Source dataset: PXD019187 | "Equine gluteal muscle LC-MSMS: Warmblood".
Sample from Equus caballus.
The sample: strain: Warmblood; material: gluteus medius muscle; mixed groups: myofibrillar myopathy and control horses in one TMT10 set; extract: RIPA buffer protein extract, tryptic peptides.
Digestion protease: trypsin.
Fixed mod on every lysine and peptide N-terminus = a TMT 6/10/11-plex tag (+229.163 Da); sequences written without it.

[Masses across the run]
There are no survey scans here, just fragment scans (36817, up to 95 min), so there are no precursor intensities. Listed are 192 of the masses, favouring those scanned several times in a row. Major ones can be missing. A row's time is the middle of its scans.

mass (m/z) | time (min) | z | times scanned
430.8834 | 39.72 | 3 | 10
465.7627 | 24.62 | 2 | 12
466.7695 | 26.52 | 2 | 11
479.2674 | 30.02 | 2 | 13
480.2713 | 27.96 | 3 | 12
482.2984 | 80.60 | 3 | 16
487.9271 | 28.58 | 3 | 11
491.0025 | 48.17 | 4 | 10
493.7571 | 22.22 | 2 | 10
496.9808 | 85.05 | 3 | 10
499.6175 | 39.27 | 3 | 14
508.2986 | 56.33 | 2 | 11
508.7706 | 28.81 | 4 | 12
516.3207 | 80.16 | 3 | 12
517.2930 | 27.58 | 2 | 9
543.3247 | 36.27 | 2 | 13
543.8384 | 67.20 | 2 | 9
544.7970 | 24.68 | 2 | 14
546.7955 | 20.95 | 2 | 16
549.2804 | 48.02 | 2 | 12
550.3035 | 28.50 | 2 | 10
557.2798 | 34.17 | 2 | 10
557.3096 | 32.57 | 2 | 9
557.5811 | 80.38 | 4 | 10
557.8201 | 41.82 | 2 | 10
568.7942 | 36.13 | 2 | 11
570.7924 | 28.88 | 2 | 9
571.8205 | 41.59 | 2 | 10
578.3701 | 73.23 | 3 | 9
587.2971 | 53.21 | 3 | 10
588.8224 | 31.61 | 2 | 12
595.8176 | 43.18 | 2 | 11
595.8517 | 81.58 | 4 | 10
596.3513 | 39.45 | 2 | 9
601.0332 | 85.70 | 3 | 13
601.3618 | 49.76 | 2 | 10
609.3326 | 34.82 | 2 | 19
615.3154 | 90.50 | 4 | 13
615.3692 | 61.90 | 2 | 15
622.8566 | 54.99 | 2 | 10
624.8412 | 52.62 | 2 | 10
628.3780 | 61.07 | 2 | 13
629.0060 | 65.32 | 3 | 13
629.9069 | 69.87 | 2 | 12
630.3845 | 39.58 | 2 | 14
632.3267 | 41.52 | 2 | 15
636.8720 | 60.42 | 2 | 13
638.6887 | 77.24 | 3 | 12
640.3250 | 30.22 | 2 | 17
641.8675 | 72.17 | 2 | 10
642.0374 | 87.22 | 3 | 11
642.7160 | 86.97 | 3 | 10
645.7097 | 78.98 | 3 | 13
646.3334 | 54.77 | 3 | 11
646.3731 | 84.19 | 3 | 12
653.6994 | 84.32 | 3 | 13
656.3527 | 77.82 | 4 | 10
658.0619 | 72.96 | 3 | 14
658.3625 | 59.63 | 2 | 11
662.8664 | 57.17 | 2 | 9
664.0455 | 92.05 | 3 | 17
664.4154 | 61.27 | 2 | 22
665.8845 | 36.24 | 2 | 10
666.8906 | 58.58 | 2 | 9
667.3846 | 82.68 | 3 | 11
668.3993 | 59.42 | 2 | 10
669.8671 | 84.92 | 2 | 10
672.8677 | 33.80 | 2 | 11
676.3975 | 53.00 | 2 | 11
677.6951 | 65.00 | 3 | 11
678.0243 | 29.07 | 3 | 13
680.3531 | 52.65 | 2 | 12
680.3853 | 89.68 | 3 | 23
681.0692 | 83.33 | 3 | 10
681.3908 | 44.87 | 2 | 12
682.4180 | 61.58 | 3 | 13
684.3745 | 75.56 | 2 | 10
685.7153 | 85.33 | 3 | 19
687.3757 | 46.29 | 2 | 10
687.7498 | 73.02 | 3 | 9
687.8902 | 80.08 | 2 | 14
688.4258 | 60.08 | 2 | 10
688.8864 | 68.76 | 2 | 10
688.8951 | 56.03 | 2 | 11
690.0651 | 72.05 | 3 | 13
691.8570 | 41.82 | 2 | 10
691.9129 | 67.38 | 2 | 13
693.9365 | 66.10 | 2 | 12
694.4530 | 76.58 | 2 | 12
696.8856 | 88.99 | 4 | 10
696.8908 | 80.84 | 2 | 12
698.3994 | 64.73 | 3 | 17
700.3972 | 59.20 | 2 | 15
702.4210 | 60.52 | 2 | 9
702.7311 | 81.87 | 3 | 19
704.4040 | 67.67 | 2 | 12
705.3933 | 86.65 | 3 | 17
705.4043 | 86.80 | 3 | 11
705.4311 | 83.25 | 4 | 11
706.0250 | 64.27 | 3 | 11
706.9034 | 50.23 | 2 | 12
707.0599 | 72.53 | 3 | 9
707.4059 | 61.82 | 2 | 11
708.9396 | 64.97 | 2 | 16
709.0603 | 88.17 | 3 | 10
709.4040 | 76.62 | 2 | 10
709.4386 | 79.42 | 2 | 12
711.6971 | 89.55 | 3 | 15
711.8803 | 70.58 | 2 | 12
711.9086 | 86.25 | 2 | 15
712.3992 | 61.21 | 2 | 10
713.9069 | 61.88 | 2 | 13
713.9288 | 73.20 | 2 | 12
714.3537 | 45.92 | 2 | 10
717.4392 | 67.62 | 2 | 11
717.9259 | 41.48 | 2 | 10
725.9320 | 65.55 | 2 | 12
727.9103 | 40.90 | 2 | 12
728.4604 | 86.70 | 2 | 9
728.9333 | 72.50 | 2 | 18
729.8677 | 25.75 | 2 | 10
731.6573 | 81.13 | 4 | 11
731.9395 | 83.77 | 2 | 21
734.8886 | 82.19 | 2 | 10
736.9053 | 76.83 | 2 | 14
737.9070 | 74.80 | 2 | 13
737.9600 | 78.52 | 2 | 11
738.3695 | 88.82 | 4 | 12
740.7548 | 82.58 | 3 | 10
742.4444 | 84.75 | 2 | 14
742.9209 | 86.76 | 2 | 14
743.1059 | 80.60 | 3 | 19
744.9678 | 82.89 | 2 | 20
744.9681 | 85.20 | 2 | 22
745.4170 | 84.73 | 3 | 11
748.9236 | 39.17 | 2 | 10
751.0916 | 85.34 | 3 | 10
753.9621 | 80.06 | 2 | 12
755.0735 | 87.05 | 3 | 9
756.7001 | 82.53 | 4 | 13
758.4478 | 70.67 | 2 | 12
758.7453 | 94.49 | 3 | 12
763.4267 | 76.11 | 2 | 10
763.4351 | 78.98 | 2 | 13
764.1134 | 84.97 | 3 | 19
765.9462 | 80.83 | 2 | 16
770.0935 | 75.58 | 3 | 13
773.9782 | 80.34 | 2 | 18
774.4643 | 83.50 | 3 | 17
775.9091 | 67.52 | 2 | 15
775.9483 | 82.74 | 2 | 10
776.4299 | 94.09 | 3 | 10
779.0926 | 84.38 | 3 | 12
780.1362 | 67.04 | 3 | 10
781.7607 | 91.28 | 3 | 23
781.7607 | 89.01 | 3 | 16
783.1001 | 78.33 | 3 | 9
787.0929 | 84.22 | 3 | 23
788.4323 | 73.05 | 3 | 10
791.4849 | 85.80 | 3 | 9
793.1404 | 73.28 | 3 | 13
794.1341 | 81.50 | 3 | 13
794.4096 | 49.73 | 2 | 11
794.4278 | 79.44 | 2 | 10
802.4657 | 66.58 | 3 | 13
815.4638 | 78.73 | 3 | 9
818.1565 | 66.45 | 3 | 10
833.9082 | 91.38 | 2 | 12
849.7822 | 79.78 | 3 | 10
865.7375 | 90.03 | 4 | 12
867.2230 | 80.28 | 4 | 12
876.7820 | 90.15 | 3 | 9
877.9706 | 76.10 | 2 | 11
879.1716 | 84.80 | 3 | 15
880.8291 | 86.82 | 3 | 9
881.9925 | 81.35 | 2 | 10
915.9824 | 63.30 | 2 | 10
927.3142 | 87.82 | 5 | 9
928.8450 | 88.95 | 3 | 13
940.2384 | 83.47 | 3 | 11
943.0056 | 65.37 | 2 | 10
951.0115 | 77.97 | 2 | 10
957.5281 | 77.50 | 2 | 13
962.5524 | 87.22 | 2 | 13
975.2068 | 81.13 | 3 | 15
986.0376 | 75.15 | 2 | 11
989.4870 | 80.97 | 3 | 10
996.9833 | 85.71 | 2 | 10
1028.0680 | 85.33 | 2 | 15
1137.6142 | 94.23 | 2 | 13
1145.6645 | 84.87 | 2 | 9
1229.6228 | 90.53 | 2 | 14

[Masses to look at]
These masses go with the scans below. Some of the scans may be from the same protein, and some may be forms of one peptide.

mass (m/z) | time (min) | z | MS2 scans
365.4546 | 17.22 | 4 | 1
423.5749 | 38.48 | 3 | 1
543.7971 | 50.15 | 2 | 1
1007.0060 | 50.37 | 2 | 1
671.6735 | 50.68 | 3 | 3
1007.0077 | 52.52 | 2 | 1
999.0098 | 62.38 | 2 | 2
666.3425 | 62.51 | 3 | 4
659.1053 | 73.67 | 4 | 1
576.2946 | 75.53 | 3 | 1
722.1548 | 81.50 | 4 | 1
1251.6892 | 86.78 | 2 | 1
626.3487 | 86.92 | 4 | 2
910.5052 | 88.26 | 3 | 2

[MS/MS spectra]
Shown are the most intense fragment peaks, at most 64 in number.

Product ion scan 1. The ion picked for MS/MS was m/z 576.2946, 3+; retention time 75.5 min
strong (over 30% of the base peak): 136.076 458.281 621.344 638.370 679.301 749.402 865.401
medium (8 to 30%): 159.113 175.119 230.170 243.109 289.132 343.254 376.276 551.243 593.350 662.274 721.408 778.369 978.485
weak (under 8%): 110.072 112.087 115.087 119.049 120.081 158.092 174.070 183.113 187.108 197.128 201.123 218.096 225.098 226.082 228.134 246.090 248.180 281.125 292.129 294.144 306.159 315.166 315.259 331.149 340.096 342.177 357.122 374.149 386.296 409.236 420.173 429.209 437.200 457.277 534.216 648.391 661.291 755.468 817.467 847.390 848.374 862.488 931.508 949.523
First choice: LDYQISVQNMMR, probability 0.99
Fragment matches: b2 458.281, b4 749.402, b3 621.344, y7 865.401, immonium Y 136.076, y5 679.301, y1 175.119, cleaved tag 230.170, y6 778.369, y4 551.243, internal SV-CO 159.113, a4 721.408, y8 978.485, b1 343.254, y5-NH3 662.274, a3 593.350, internal QN 243.109, y2-NH3 289.132, y2 306.159, b6-H2O 931.508, a1 315.259, y3 437.200, y1-NH3 158.092, b5 862.488, internal SV 187.108, y4-NH3 534.216, internal VQN 342.177, b6 949.523, internal VQ 228.134, y3-NH3 420.173, y7-NH3 848.374, internal SVQ 315.166, internal QNM 374.149, internal SVQN 429.209, internal NM 246.090, internal NM-CO 218.096, internal IS-H2O 183.113, immonium R-NH3 112.087, internal IS 201.123, internal YQ 292.129, y7-H2O 847.390

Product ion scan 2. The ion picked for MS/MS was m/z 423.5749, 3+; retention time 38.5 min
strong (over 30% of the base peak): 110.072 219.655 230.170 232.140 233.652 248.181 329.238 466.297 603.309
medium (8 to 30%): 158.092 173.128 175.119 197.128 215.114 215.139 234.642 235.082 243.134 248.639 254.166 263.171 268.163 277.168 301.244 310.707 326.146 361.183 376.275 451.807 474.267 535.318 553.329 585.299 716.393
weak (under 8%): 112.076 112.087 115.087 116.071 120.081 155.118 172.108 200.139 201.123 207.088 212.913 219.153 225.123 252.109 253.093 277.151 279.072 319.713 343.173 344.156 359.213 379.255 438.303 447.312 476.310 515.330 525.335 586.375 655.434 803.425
First choice: VHSLEIEGR, probability 0.99
Fragment matches: immonium H 110.072, b1 329.238, cleaved tag 230.170, b2++ 233.652, y5 603.309, y2 232.140, b2 466.297, y4 474.267, y1 175.119, y3 361.183, a1 301.244, b3++ 277.168, internal SL-CO 173.128, b3 553.329, y1-NH3 158.092, b3-H2O++ 268.163, internal LE-CO 215.139, y5-H2O 585.299, y2-NH3 215.114, internal LE 243.134, y6 716.393, b3-H2O 535.318, a2 438.303, y7 803.425, immonium R-NH3 112.087, y3-NH3 344.156, internal SL 201.123, a3 525.335, y3-H2O 343.173, internal LE-H2O 225.123

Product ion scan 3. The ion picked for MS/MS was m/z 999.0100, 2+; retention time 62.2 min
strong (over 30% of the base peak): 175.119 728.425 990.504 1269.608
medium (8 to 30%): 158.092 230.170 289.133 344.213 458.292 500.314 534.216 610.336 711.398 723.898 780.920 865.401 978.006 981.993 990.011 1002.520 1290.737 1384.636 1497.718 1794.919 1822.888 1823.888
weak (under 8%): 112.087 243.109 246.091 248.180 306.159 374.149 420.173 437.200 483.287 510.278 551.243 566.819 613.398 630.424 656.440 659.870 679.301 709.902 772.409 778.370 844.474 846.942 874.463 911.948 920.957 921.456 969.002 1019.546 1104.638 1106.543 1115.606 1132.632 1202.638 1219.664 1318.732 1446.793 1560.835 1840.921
Compared with scan 1, the neutral mass is about 270.14 Da heavier. The peaks in common include scan 1's y1, y2, y3, y4, y5, y6 and y7. Moved by the same mass: scan 1's b1 to 613.398 (b3 here), b2 to 728.425 (b4 here), b4 to 1019.546 (b6 here), b5 to 1132.632 (b7 here), b6 to 1219.664 (b8 here).
First choice: NRLDYQISVQNMMR, probability 0.99
Fragment matches: precursor-NH3++ 990.504, b4 728.425, y1 175.119, y10 1269.608, b4-NH3 711.398, b11++ 780.920, cleaved tag 230.170, b10++ 723.898, b2 500.314, y12 1497.718, y2-NH3 289.133, precursor-H2O++ 990.011, b8++ 610.336, y11 1384.636, b1 344.213, y7 865.401, b6-NH3 1002.520, y4-NH3 534.216, a9 1290.737, y1-NH3 158.092, b2-NH3 483.287, internal QN 243.109, b7-NH3 1115.606, y2 306.159, a7 1104.638, b6 1019.546, y3 437.200, b9 1318.732, b8 1219.664, b7 1132.632, y4 551.243, b11 1560.835, b9++ 659.870, b5-NH3 874.463, immonium R-NH3 112.087, internal NM 246.091, b3 613.398, y3-NH3 420.173, y6 778.370, b11-NH3++ 772.409, y9 1106.543, b8-NH3 1202.638, internal QNM 374.149, y5 679.301, b7++ 566.819, b10 1446.793

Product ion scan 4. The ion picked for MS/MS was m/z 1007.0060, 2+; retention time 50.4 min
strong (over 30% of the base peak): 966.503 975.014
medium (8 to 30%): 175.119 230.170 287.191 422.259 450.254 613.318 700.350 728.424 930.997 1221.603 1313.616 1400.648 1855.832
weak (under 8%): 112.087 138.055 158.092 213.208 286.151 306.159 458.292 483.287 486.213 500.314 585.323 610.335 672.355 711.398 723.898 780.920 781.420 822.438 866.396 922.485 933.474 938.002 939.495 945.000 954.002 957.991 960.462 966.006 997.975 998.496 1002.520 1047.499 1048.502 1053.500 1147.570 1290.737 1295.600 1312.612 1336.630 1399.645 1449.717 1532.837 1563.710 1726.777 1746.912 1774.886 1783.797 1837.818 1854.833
Against scan 3, this peptide measures about 15.99 Da heavier. Shared peaks include scan 3's b2, b4, b8++, b10++, b11++, y1 and y2.
First choice: NRLDYQISVQNM(ox)MR, probability 0.90 / NRLDYQISVQNMM(ox)R, probability 0.05
Positional isomers that this scan does not fully resolve.
Fragment matches, taking the likeliest candidate: precursor-CH4SO++ 975.014, b4 728.424, y1 175.119, cleaved tag 230.170, y10-CH4SO 1221.603, precursor-NH3++ 998.496, b4-NH3 711.398, y1-NH3 158.092, y2 306.159, b2 500.314, b11++ M+1 781.420, b11++ 780.920, b10++ 723.898, y11-CH4SO 1336.630, immonium R-NH3 112.087, y12-CH4SO 1449.717, b8++ 610.335, b6-NH3 1002.520, b2-NH3 483.287
Probable second peptide in the scan: GYYSPYSVSGSGSTAGSR/2 at m/z 1006.47, with b2 450.254, b3 613.318, b4 700.350, y10 866.396, b6 960.462, b7 1047.499, y14 1312.612, y15 1399.645

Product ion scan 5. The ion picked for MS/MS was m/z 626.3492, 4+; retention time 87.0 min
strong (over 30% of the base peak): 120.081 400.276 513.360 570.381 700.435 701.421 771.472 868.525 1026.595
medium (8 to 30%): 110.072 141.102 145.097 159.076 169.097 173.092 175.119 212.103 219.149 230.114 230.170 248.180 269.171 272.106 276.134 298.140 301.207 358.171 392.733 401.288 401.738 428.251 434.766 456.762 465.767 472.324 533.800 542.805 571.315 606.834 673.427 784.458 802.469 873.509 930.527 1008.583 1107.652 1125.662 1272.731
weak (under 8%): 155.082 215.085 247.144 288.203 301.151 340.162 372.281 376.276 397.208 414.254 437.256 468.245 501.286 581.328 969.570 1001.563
First choice: AVIGMTAGATGAFVGTPAEVALIR, probability 0.99
Fragment matches: b4 570.381, y8 868.525, immonium F 120.081, b5 701.421, b2 400.276, y10 1026.595, y6 700.435, b3 513.360, y7 771.472, internal TAG 230.114, b6-H2O 784.458, y1 175.119, internal PAE 298.140, y4 472.324, internal PA-CO 141.102, cleaved tag 230.170, y8++ 434.766, y10-H2O 1008.583, b6 802.469, internal TAG-H2O 212.103, internal PA 169.097, internal GAF 276.134, internal TG 159.076, y11 1125.662, b8 930.527, b1 301.207, a5 673.427, y3 401.288, internal FV-CO 219.149, b7 873.509, y11-H2O 1107.652, internal TA 173.092, y12 1272.731, internal TA-CO 145.097, b9 1001.563, internal TAGA 301.151, internal TA-H2O 155.082, internal PAEV 397.208, y2 288.203, internal PAEVAL 581.328, y9 969.570, internal FV 247.144, internal PAEVA 468.245, a2 372.281

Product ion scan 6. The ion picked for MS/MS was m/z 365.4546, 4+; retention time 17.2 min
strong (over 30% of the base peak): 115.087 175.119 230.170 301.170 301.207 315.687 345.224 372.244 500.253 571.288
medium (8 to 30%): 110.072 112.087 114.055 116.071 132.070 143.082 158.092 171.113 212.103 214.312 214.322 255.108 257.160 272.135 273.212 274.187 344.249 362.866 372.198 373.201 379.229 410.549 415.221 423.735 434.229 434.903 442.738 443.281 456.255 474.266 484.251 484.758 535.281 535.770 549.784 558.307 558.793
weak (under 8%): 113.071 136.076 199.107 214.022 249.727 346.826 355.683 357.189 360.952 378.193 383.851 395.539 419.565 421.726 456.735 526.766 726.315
First choice: AAADRDREAVR, probability 0.99
Fragment matches: y1 175.119, b2 372.244, b1 301.207, internal AA-CO 115.087, cleaved tag 230.170, y8-NH3++ 500.253, y5++ 315.687, y3 345.224, y10-NH3++ 571.288, y7+++ 301.170, y9-NH3++ 535.770, b3 443.281, y2 274.187, y6++ 373.201, a1 273.212, y4 474.266, b4 558.307, y1-NH3 158.092, immonium R-NH3 112.087, internal AA 143.082, a2 344.249, y7-NH3++ 442.738, y4-H2O 456.255, y9-H2O++ 535.281, internal AV 171.113, b7-NH3++ 484.758, b6++ 415.221, b8+++ 372.198, y2-NH3 257.160, internal DR 272.135, precursor-H2O++++ 360.952, internal REA 357.189

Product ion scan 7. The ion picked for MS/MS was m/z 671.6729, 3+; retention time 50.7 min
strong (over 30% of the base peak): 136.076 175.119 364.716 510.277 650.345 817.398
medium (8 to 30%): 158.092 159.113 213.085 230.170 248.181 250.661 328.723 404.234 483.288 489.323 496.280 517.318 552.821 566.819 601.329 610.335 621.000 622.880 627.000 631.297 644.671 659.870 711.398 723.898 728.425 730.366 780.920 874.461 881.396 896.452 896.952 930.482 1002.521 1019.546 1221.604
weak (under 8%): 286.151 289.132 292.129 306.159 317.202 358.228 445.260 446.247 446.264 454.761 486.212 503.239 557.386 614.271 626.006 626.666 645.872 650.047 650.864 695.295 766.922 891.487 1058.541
The same neutral mass as scan 4, at another charge and at about the same time. Shared peaks include scan 4's b4, b8++, b10++, b11++, y1 and y2.
First choice: NRLDYQISVQNM(ox)MR, probability 0.95
Fragment matches: b4++ 364.716, precursor-CH4SO+++ 650.345, y7-CH4SO 817.398, b6++ 510.277, y1 175.119, immonium Y 136.076, b4-NH3 711.398, cleaved tag 230.170, y10-CH4SO 1221.604, b8++ 610.335, y8-CH4SO 930.482, b10++ 723.898, y5-CH4SO 631.297, b7++ 566.819, y6-CH4SO 730.366, b11++ 780.920, b6-NH3 1002.521, b9++ 659.870, b8-H2O++ 601.329, y7 881.396, b2-NH3 483.288, b5-NH3 874.461, b2++ 250.661, b6 1019.546, y1-NH3 158.092, b4 728.425, y2 306.159, y4-CH4SO 503.239, b9-H2O++ 650.864, y9-CH4SO 1058.541, y2-NH3 289.132, b5++ 446.247, b5 891.487, y5 695.295, internal YQ 292.129

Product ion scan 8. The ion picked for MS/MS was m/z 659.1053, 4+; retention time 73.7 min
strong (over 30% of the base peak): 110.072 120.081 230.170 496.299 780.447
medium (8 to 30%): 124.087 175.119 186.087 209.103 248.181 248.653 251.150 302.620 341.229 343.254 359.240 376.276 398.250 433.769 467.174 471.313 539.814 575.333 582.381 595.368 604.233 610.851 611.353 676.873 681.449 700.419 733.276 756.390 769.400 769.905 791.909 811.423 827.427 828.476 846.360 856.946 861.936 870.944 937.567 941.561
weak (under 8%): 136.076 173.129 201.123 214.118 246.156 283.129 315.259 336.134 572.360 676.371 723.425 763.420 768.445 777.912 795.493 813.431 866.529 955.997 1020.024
First choice: LEYFEERPFAAASIGQVHLAR, probability 0.99
Fragment matches: immonium H 110.072, immonium F 120.081, cleaved tag 230.170, y7 780.447, y4 496.299, y1 175.119, b13++ 870.944, b12++ 827.427, b1 343.254, y5 595.368, b11++ 791.909, y3-H2O 341.229, y3 359.240, b10++ 756.390, y4++ 248.653, internal GQ 186.087, internal HL 251.150, b13-H2O++ 861.936, internal SI 201.123, internal AAA 214.118, b16++ 1020.024, y6 723.425, y2 246.156, a1 315.259, b15++ 955.997, y7-NH3 763.420, internal SI-CO 173.129, immonium Y 136.076

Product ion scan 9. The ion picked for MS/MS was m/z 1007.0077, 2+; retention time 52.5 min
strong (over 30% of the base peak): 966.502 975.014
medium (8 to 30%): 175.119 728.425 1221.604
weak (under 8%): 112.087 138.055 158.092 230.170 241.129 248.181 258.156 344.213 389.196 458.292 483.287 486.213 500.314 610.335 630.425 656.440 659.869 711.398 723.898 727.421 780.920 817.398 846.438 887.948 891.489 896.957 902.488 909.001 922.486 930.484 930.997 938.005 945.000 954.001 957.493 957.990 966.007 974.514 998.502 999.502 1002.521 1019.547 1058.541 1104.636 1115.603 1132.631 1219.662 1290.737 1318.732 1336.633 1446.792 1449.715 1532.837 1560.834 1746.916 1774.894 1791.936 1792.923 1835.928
The same precursor as scan 4, but 2 min later. A modification may sit on another residue here, which would move the fragments between the two sites. Recurring here: that scan's b2, b4, b8++, b10++, b11++ and y1.
First choice: NRLDYQISVQNMM(ox)R, probability 0.80 / NRLDYQISVQNM(ox)MR, probability 0.20
Positional isomers that this scan does not fully resolve.
Fragment matches, taking the likeliest candidate: precursor-CH4SO++ 975.014, b4 728.425, y10-CH4SO 1221.604, y1 175.119, b11++ 780.920, b4-NH3 711.398, cleaved tag 230.170, b10++ 723.898, b2 500.314, a9 1290.737, y12-CH4SO 1449.715, b13-CH4SO 1774.894, y11-CH4SO 1336.633, b8++ 610.335, precursor-NH3++ 998.502, b6-NH3 1002.521, a11 1532.837, b10 1446.792, a7 1104.636, b12++ 846.438, b1 344.213, y8-CH4SO 930.484, y1-NH3 158.092, b6 1019.547, immonium R-NH3 112.087, b9 1318.732, b11 1560.834, b7-NH3 1115.603, y7-CH4SO 817.398, b9++ 659.869, y9-CH4SO 1058.541, y3-CH4SO 389.196, b8 1219.662, b7 1132.631, b2-NH3 483.287, b5 891.489, y2-CH4SO 258.156

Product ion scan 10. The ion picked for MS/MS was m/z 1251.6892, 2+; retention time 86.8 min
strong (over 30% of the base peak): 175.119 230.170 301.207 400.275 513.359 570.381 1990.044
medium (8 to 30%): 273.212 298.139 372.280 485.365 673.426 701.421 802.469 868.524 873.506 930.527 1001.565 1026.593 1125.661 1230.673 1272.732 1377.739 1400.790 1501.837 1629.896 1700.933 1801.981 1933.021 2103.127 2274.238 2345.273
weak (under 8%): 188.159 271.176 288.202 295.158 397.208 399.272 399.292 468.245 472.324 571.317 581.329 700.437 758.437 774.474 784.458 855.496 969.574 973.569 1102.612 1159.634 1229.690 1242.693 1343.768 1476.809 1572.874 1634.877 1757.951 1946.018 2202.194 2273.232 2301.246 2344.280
The same neutral mass as scan 5, at another charge and at about the same time. Shared peaks include that scan's y2, y4, y6, y8, y9, y10, y11 and y12.
First choice: AVIGMTAGATGAFVGTPAEVALIR, probability 0.99
Fragment matches: b2 400.275, b1 301.207, b3 513.359, b4 570.381, cleaved tag 230.170, y21 1990.044, y1 175.119, b5 701.421, a2 372.280, b6 802.469, y17 1629.896, y8 868.524, y19 1801.981, a1 273.212, y22 2103.127, y10 1026.593, y18 1700.933, y14 1400.790, y15 1501.837, b8 930.527, b9 1001.565, b7 873.506, a5 673.426, b12 1230.673, y11 1125.661, y12 1272.732, y20 1933.021, a3 485.365, internal PAE 298.139, b13 1377.739, y23 2202.194, y16 1572.874, b10 1102.612, y4 472.324, b14 1476.809, internal PAEVA 468.245, a6 774.474, internal PAEVAL 581.329, y13 1343.768, precursor-H2O++ 1242.693, b16 1634.877, internal PAEV 397.208, b7-H2O 855.496, y9 969.574, b11 1159.634, b6-H2O 784.458, y2 288.202, y2-NH3 271.176, y6 700.437, a9 973.569

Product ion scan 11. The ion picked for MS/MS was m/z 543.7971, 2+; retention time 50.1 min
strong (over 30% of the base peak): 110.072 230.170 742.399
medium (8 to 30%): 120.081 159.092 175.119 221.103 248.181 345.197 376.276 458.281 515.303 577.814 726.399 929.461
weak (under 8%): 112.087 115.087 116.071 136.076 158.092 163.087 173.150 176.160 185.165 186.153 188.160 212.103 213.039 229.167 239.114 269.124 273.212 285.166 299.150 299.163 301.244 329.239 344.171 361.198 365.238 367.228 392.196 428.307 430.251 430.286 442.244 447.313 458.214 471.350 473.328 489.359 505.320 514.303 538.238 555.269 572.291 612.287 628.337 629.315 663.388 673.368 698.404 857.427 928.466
First choice: DLGPNWR, probability 0.99
Fragment matches: cleaved tag 230.170, y6 742.399, y1 175.119, immonium W 159.092, b3 515.303, b1 345.197, b5 726.399, b2 458.281, y1-NH3 158.092, y5 629.315, y2-NH3 344.171, immonium R-NH3 112.087, a5 698.404, a2 430.286, y4-NH3 555.269, y2 361.198, y5-NH3 612.287, y3-NH3 458.214, y4 572.291, internal GPN 269.124

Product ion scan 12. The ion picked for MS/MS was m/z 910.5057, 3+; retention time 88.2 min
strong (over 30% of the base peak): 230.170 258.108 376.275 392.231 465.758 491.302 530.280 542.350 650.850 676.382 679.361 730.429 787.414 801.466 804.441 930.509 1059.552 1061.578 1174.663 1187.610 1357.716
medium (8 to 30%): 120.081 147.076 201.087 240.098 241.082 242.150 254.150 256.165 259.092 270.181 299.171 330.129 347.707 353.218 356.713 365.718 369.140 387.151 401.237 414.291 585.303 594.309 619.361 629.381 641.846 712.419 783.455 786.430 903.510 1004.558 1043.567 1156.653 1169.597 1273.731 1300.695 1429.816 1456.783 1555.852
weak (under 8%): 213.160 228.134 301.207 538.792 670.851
First choice: ALQSTAEEQLGVVLGTVQGQDK, probability 0.99
Fragment matches: y4 676.382, y1 376.275, b7 930.509, y8 1061.578, b6 801.466, y5 804.441, cleaved tag 230.170, b8 1059.552, b9 1187.610, b5 730.429, y9 1174.663, y2 491.302, b11 1357.716, b3 542.350, y5-NH3 787.414, internal EQ 258.108, y6 903.510, y7 1004.558, internal EQ-H2O 240.098, internal EE 259.092, b4 629.381, b12 1456.783, y10 1273.731, y3 619.361, b10 1300.695, b2 414.291, internal AE 201.087, y8-H2O 1043.567, internal EE-H2O 241.082, internal QLG 299.171, internal EEQ-H2O 369.140, internal EEQ 387.151, internal LQ 242.150, internal AEE 330.129, y5-H2O 786.430, b5-H2O 712.419, b9-H2O 1169.597, y12 1429.816, y9-H2O 1156.653, internal LGV 270.181, b13 1555.852, internal GVV 256.165, b6-H2O 783.455, b1 301.207, internal VQ 228.134, internal VL 213.160

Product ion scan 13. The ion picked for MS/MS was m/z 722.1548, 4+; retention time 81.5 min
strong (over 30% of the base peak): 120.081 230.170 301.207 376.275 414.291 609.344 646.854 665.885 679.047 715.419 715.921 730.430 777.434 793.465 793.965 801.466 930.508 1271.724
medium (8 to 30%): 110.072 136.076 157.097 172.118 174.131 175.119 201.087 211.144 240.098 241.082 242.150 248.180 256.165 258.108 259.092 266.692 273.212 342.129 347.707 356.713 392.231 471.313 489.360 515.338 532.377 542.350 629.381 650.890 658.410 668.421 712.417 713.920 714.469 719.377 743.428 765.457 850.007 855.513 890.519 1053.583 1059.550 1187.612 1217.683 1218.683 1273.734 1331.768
Against scan 12, this peptide measures about 156.09 Da heavier. Shared peaks include that scan's b2, b3, b4, b5, b6, b7, b8 and b9. Moved by the same mass: scan 12's y1 to 532.377 (y2 here), y8 to 1217.683 (y9 here).
First choice: ALQSTAEEQLGVVLGTVQGQDKR, probability 0.99
Fragment matches: cleaved tag 230.170, b7 930.508, b2 414.291, y13++ 793.465, y9++ 609.344, y11++ M+1 715.921, y10++ 665.885, b1 301.207, b6 801.466, b5 730.430, y11++ 715.419, y2 532.377, b8 1059.550, b3 542.350, y1 175.119, b4 629.381, b9 1187.612, b5-H2O 712.417, internal GVV 256.165, y9 M+1 1218.683, y9 1217.683, y14++ 850.007, y2++ 266.692, a1 273.212

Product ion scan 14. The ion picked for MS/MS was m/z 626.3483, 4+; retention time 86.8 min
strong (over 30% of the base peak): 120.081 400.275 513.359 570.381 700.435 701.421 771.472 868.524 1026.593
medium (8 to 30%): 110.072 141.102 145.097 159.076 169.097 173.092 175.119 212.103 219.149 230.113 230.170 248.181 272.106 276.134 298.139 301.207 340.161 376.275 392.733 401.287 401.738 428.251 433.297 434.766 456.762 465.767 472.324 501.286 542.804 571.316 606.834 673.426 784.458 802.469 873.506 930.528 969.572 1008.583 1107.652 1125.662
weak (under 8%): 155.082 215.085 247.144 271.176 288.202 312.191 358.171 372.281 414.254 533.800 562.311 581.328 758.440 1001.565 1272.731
Same neutral mass as scan 10, in a different charge state and at about the same time. Recurring here: scan 10's y2, y4, y6, y8, y9, y10, y11 and y12.
First choice: AVIGMTAGATGAFVGTPAEVALIR, probability 0.99
Fragment matches: b4 570.381, y8 868.524, immonium F 120.081, b5 701.421, y10 1026.593, b3 513.359, b2 400.275, y7 771.472, y6 700.435, internal TAG 230.113, b6-H2O 784.458, y1 175.119, b6 802.469, y4 472.324, y10-H2O 1008.583, y8++ 434.766, internal PAE 298.139, internal PA 169.097, internal PA-CO 141.102, cleaved tag 230.170, internal TG 159.076, b8 930.528, internal TAG-H2O 212.103, b1 301.207, y11 1125.662, a5 673.426, internal FV-CO 219.149, internal GAF 276.134, internal TA 173.092, b7 873.506, y3 401.287, y11-H2O 1107.652, y9 969.572, internal TA-CO 145.097, y12 1272.731, y2 288.202, internal TA-H2O 155.082, b9 1001.565, y2-NH3 271.176, a2 372.281, internal PAEVAL 581.328, internal FV 247.144

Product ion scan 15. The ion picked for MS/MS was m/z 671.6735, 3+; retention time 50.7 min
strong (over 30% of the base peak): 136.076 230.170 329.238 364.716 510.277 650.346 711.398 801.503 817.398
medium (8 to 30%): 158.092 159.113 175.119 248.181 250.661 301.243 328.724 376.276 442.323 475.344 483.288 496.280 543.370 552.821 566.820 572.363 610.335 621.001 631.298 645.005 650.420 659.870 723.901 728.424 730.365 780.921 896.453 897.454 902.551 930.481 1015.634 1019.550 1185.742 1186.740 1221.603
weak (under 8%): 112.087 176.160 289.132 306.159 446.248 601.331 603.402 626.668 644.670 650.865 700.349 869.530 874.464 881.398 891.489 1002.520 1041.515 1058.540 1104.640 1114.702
The same neutral mass as scan 4, at another charge and at about the same time. Shared peaks include that scan's b4, b8++, b10++, b11++, y1 and y2.
First choice: NRLDYQISVQNM(ox)MR, probability 0.95
Fragment matches: b4++ 364.716, precursor-CH4SO+++ 650.346, cleaved tag 230.170, y7-CH4SO 817.398, b6++ 510.277, b4-NH3 711.398, immonium Y 136.076, y1 175.119, b8++ 610.335, y10-CH4SO 1221.603, y5-CH4SO 631.298, y8-CH4SO 930.481, y6-CH4SO 730.365, b9++ 659.870, b11++ 780.921, b2-NH3 483.288, b10++ 723.901, b2++ 250.661, b4 728.424, b7++ 566.820, b6 1019.550, y1-NH3 158.092, b5-NH3 874.464, y7 881.398, b8-H2O++ 601.331, y2 306.159, b9-H2O++ 650.865, b6-NH3 1002.520, b5++ 446.248, y2-NH3 289.132, immonium R-NH3 112.087, y9-CH4SO 1058.540, b5 891.489

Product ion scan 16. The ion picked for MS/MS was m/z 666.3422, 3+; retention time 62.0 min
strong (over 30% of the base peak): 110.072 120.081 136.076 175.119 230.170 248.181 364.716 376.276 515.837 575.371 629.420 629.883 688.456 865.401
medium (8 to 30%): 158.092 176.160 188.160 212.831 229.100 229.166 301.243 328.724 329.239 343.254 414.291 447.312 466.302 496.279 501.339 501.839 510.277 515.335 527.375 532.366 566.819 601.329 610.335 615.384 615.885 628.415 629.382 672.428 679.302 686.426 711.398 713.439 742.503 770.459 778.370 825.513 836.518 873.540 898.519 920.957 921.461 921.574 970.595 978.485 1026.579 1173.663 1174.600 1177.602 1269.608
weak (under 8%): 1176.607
The same neutral mass as scan 3, in a different charge state and at about the same time. Shared peaks include that scan's b7++, b8++, y1, y5, y6, y7 and y10.
First choice: NRLDYQISVQNMMR, probability 0.90
Fragment matches: cleaved tag 230.170, b4++ 364.716, immonium Y 136.076, y7 865.401, y1 175.119, b4-NH3 711.398, b6++ 510.277, y10 1269.608, y8 978.485, y5 679.302, b8++ 610.335, y6 778.370, y1-NH3 158.092, b7++ 566.819, b8-H2O++ 601.329
Probable second peptide in the scan: IAIGEGQQFHLGAAK/3 at m/z 666.72, with y1 376.276, b2 414.291, y2 447.312, b3 527.375, y4 575.371, y5 688.456, b5 713.439, b6 770.459, y6 825.513, b7 898.519, b8 1026.579

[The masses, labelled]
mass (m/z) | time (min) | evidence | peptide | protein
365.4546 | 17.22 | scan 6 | AAADRDREAVR | COQ8A
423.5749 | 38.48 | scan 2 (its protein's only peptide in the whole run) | VHSLEIEGR | MTARC1 (rests on one peptide)
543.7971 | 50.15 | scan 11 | DLGPNWR | COQ8A
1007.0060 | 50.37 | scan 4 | NRLDYQISVQNM(ox)MR (site uncertain) | ATP5PB
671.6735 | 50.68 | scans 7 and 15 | NRLDYQISVQNM(ox)MR | ATP5PB
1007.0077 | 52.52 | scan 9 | NRLDYQISVQNMM(ox)R (site uncertain) | ATP5PB
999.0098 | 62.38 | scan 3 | NRLDYQISVQNMMR | ATP5PB
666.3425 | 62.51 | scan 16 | NRLDYQISVQNMMR | ATP5PB
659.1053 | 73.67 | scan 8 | LEYFEERPFAAASIGQVHLAR | COQ8A
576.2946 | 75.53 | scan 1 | LDYQISVQNMMR | ATP5PB
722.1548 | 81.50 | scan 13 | ALQSTAEEQLGVVLGTVQGQDKR | COQ8A
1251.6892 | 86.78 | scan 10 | AVIGMTAGATGAFVGTPAEVALIR | SLC25A11
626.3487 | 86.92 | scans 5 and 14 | AVIGMTAGATGAFVGTPAEVALIR | SLC25A11
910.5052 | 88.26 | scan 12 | ALQSTAEEQLGVVLGTVQGQDK | COQ8A

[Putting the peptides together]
- Scans 1, 3, 4, 7, 9, 15 and 16: 2 peptides of ATP synthase subunit b (ATP5PB, A0A9L0TAR1). These scans cover residues 226-239 of its 287 residues.
- Scans 6, 8, 11, 12 and 13: 5 peptides of Atypical kinase COQ8A, mitochondrial (COQ8A, A0A9L0SB36). These scans cover residues 79-101, 343-349, 352-372 and 552-562 of its 672 residues.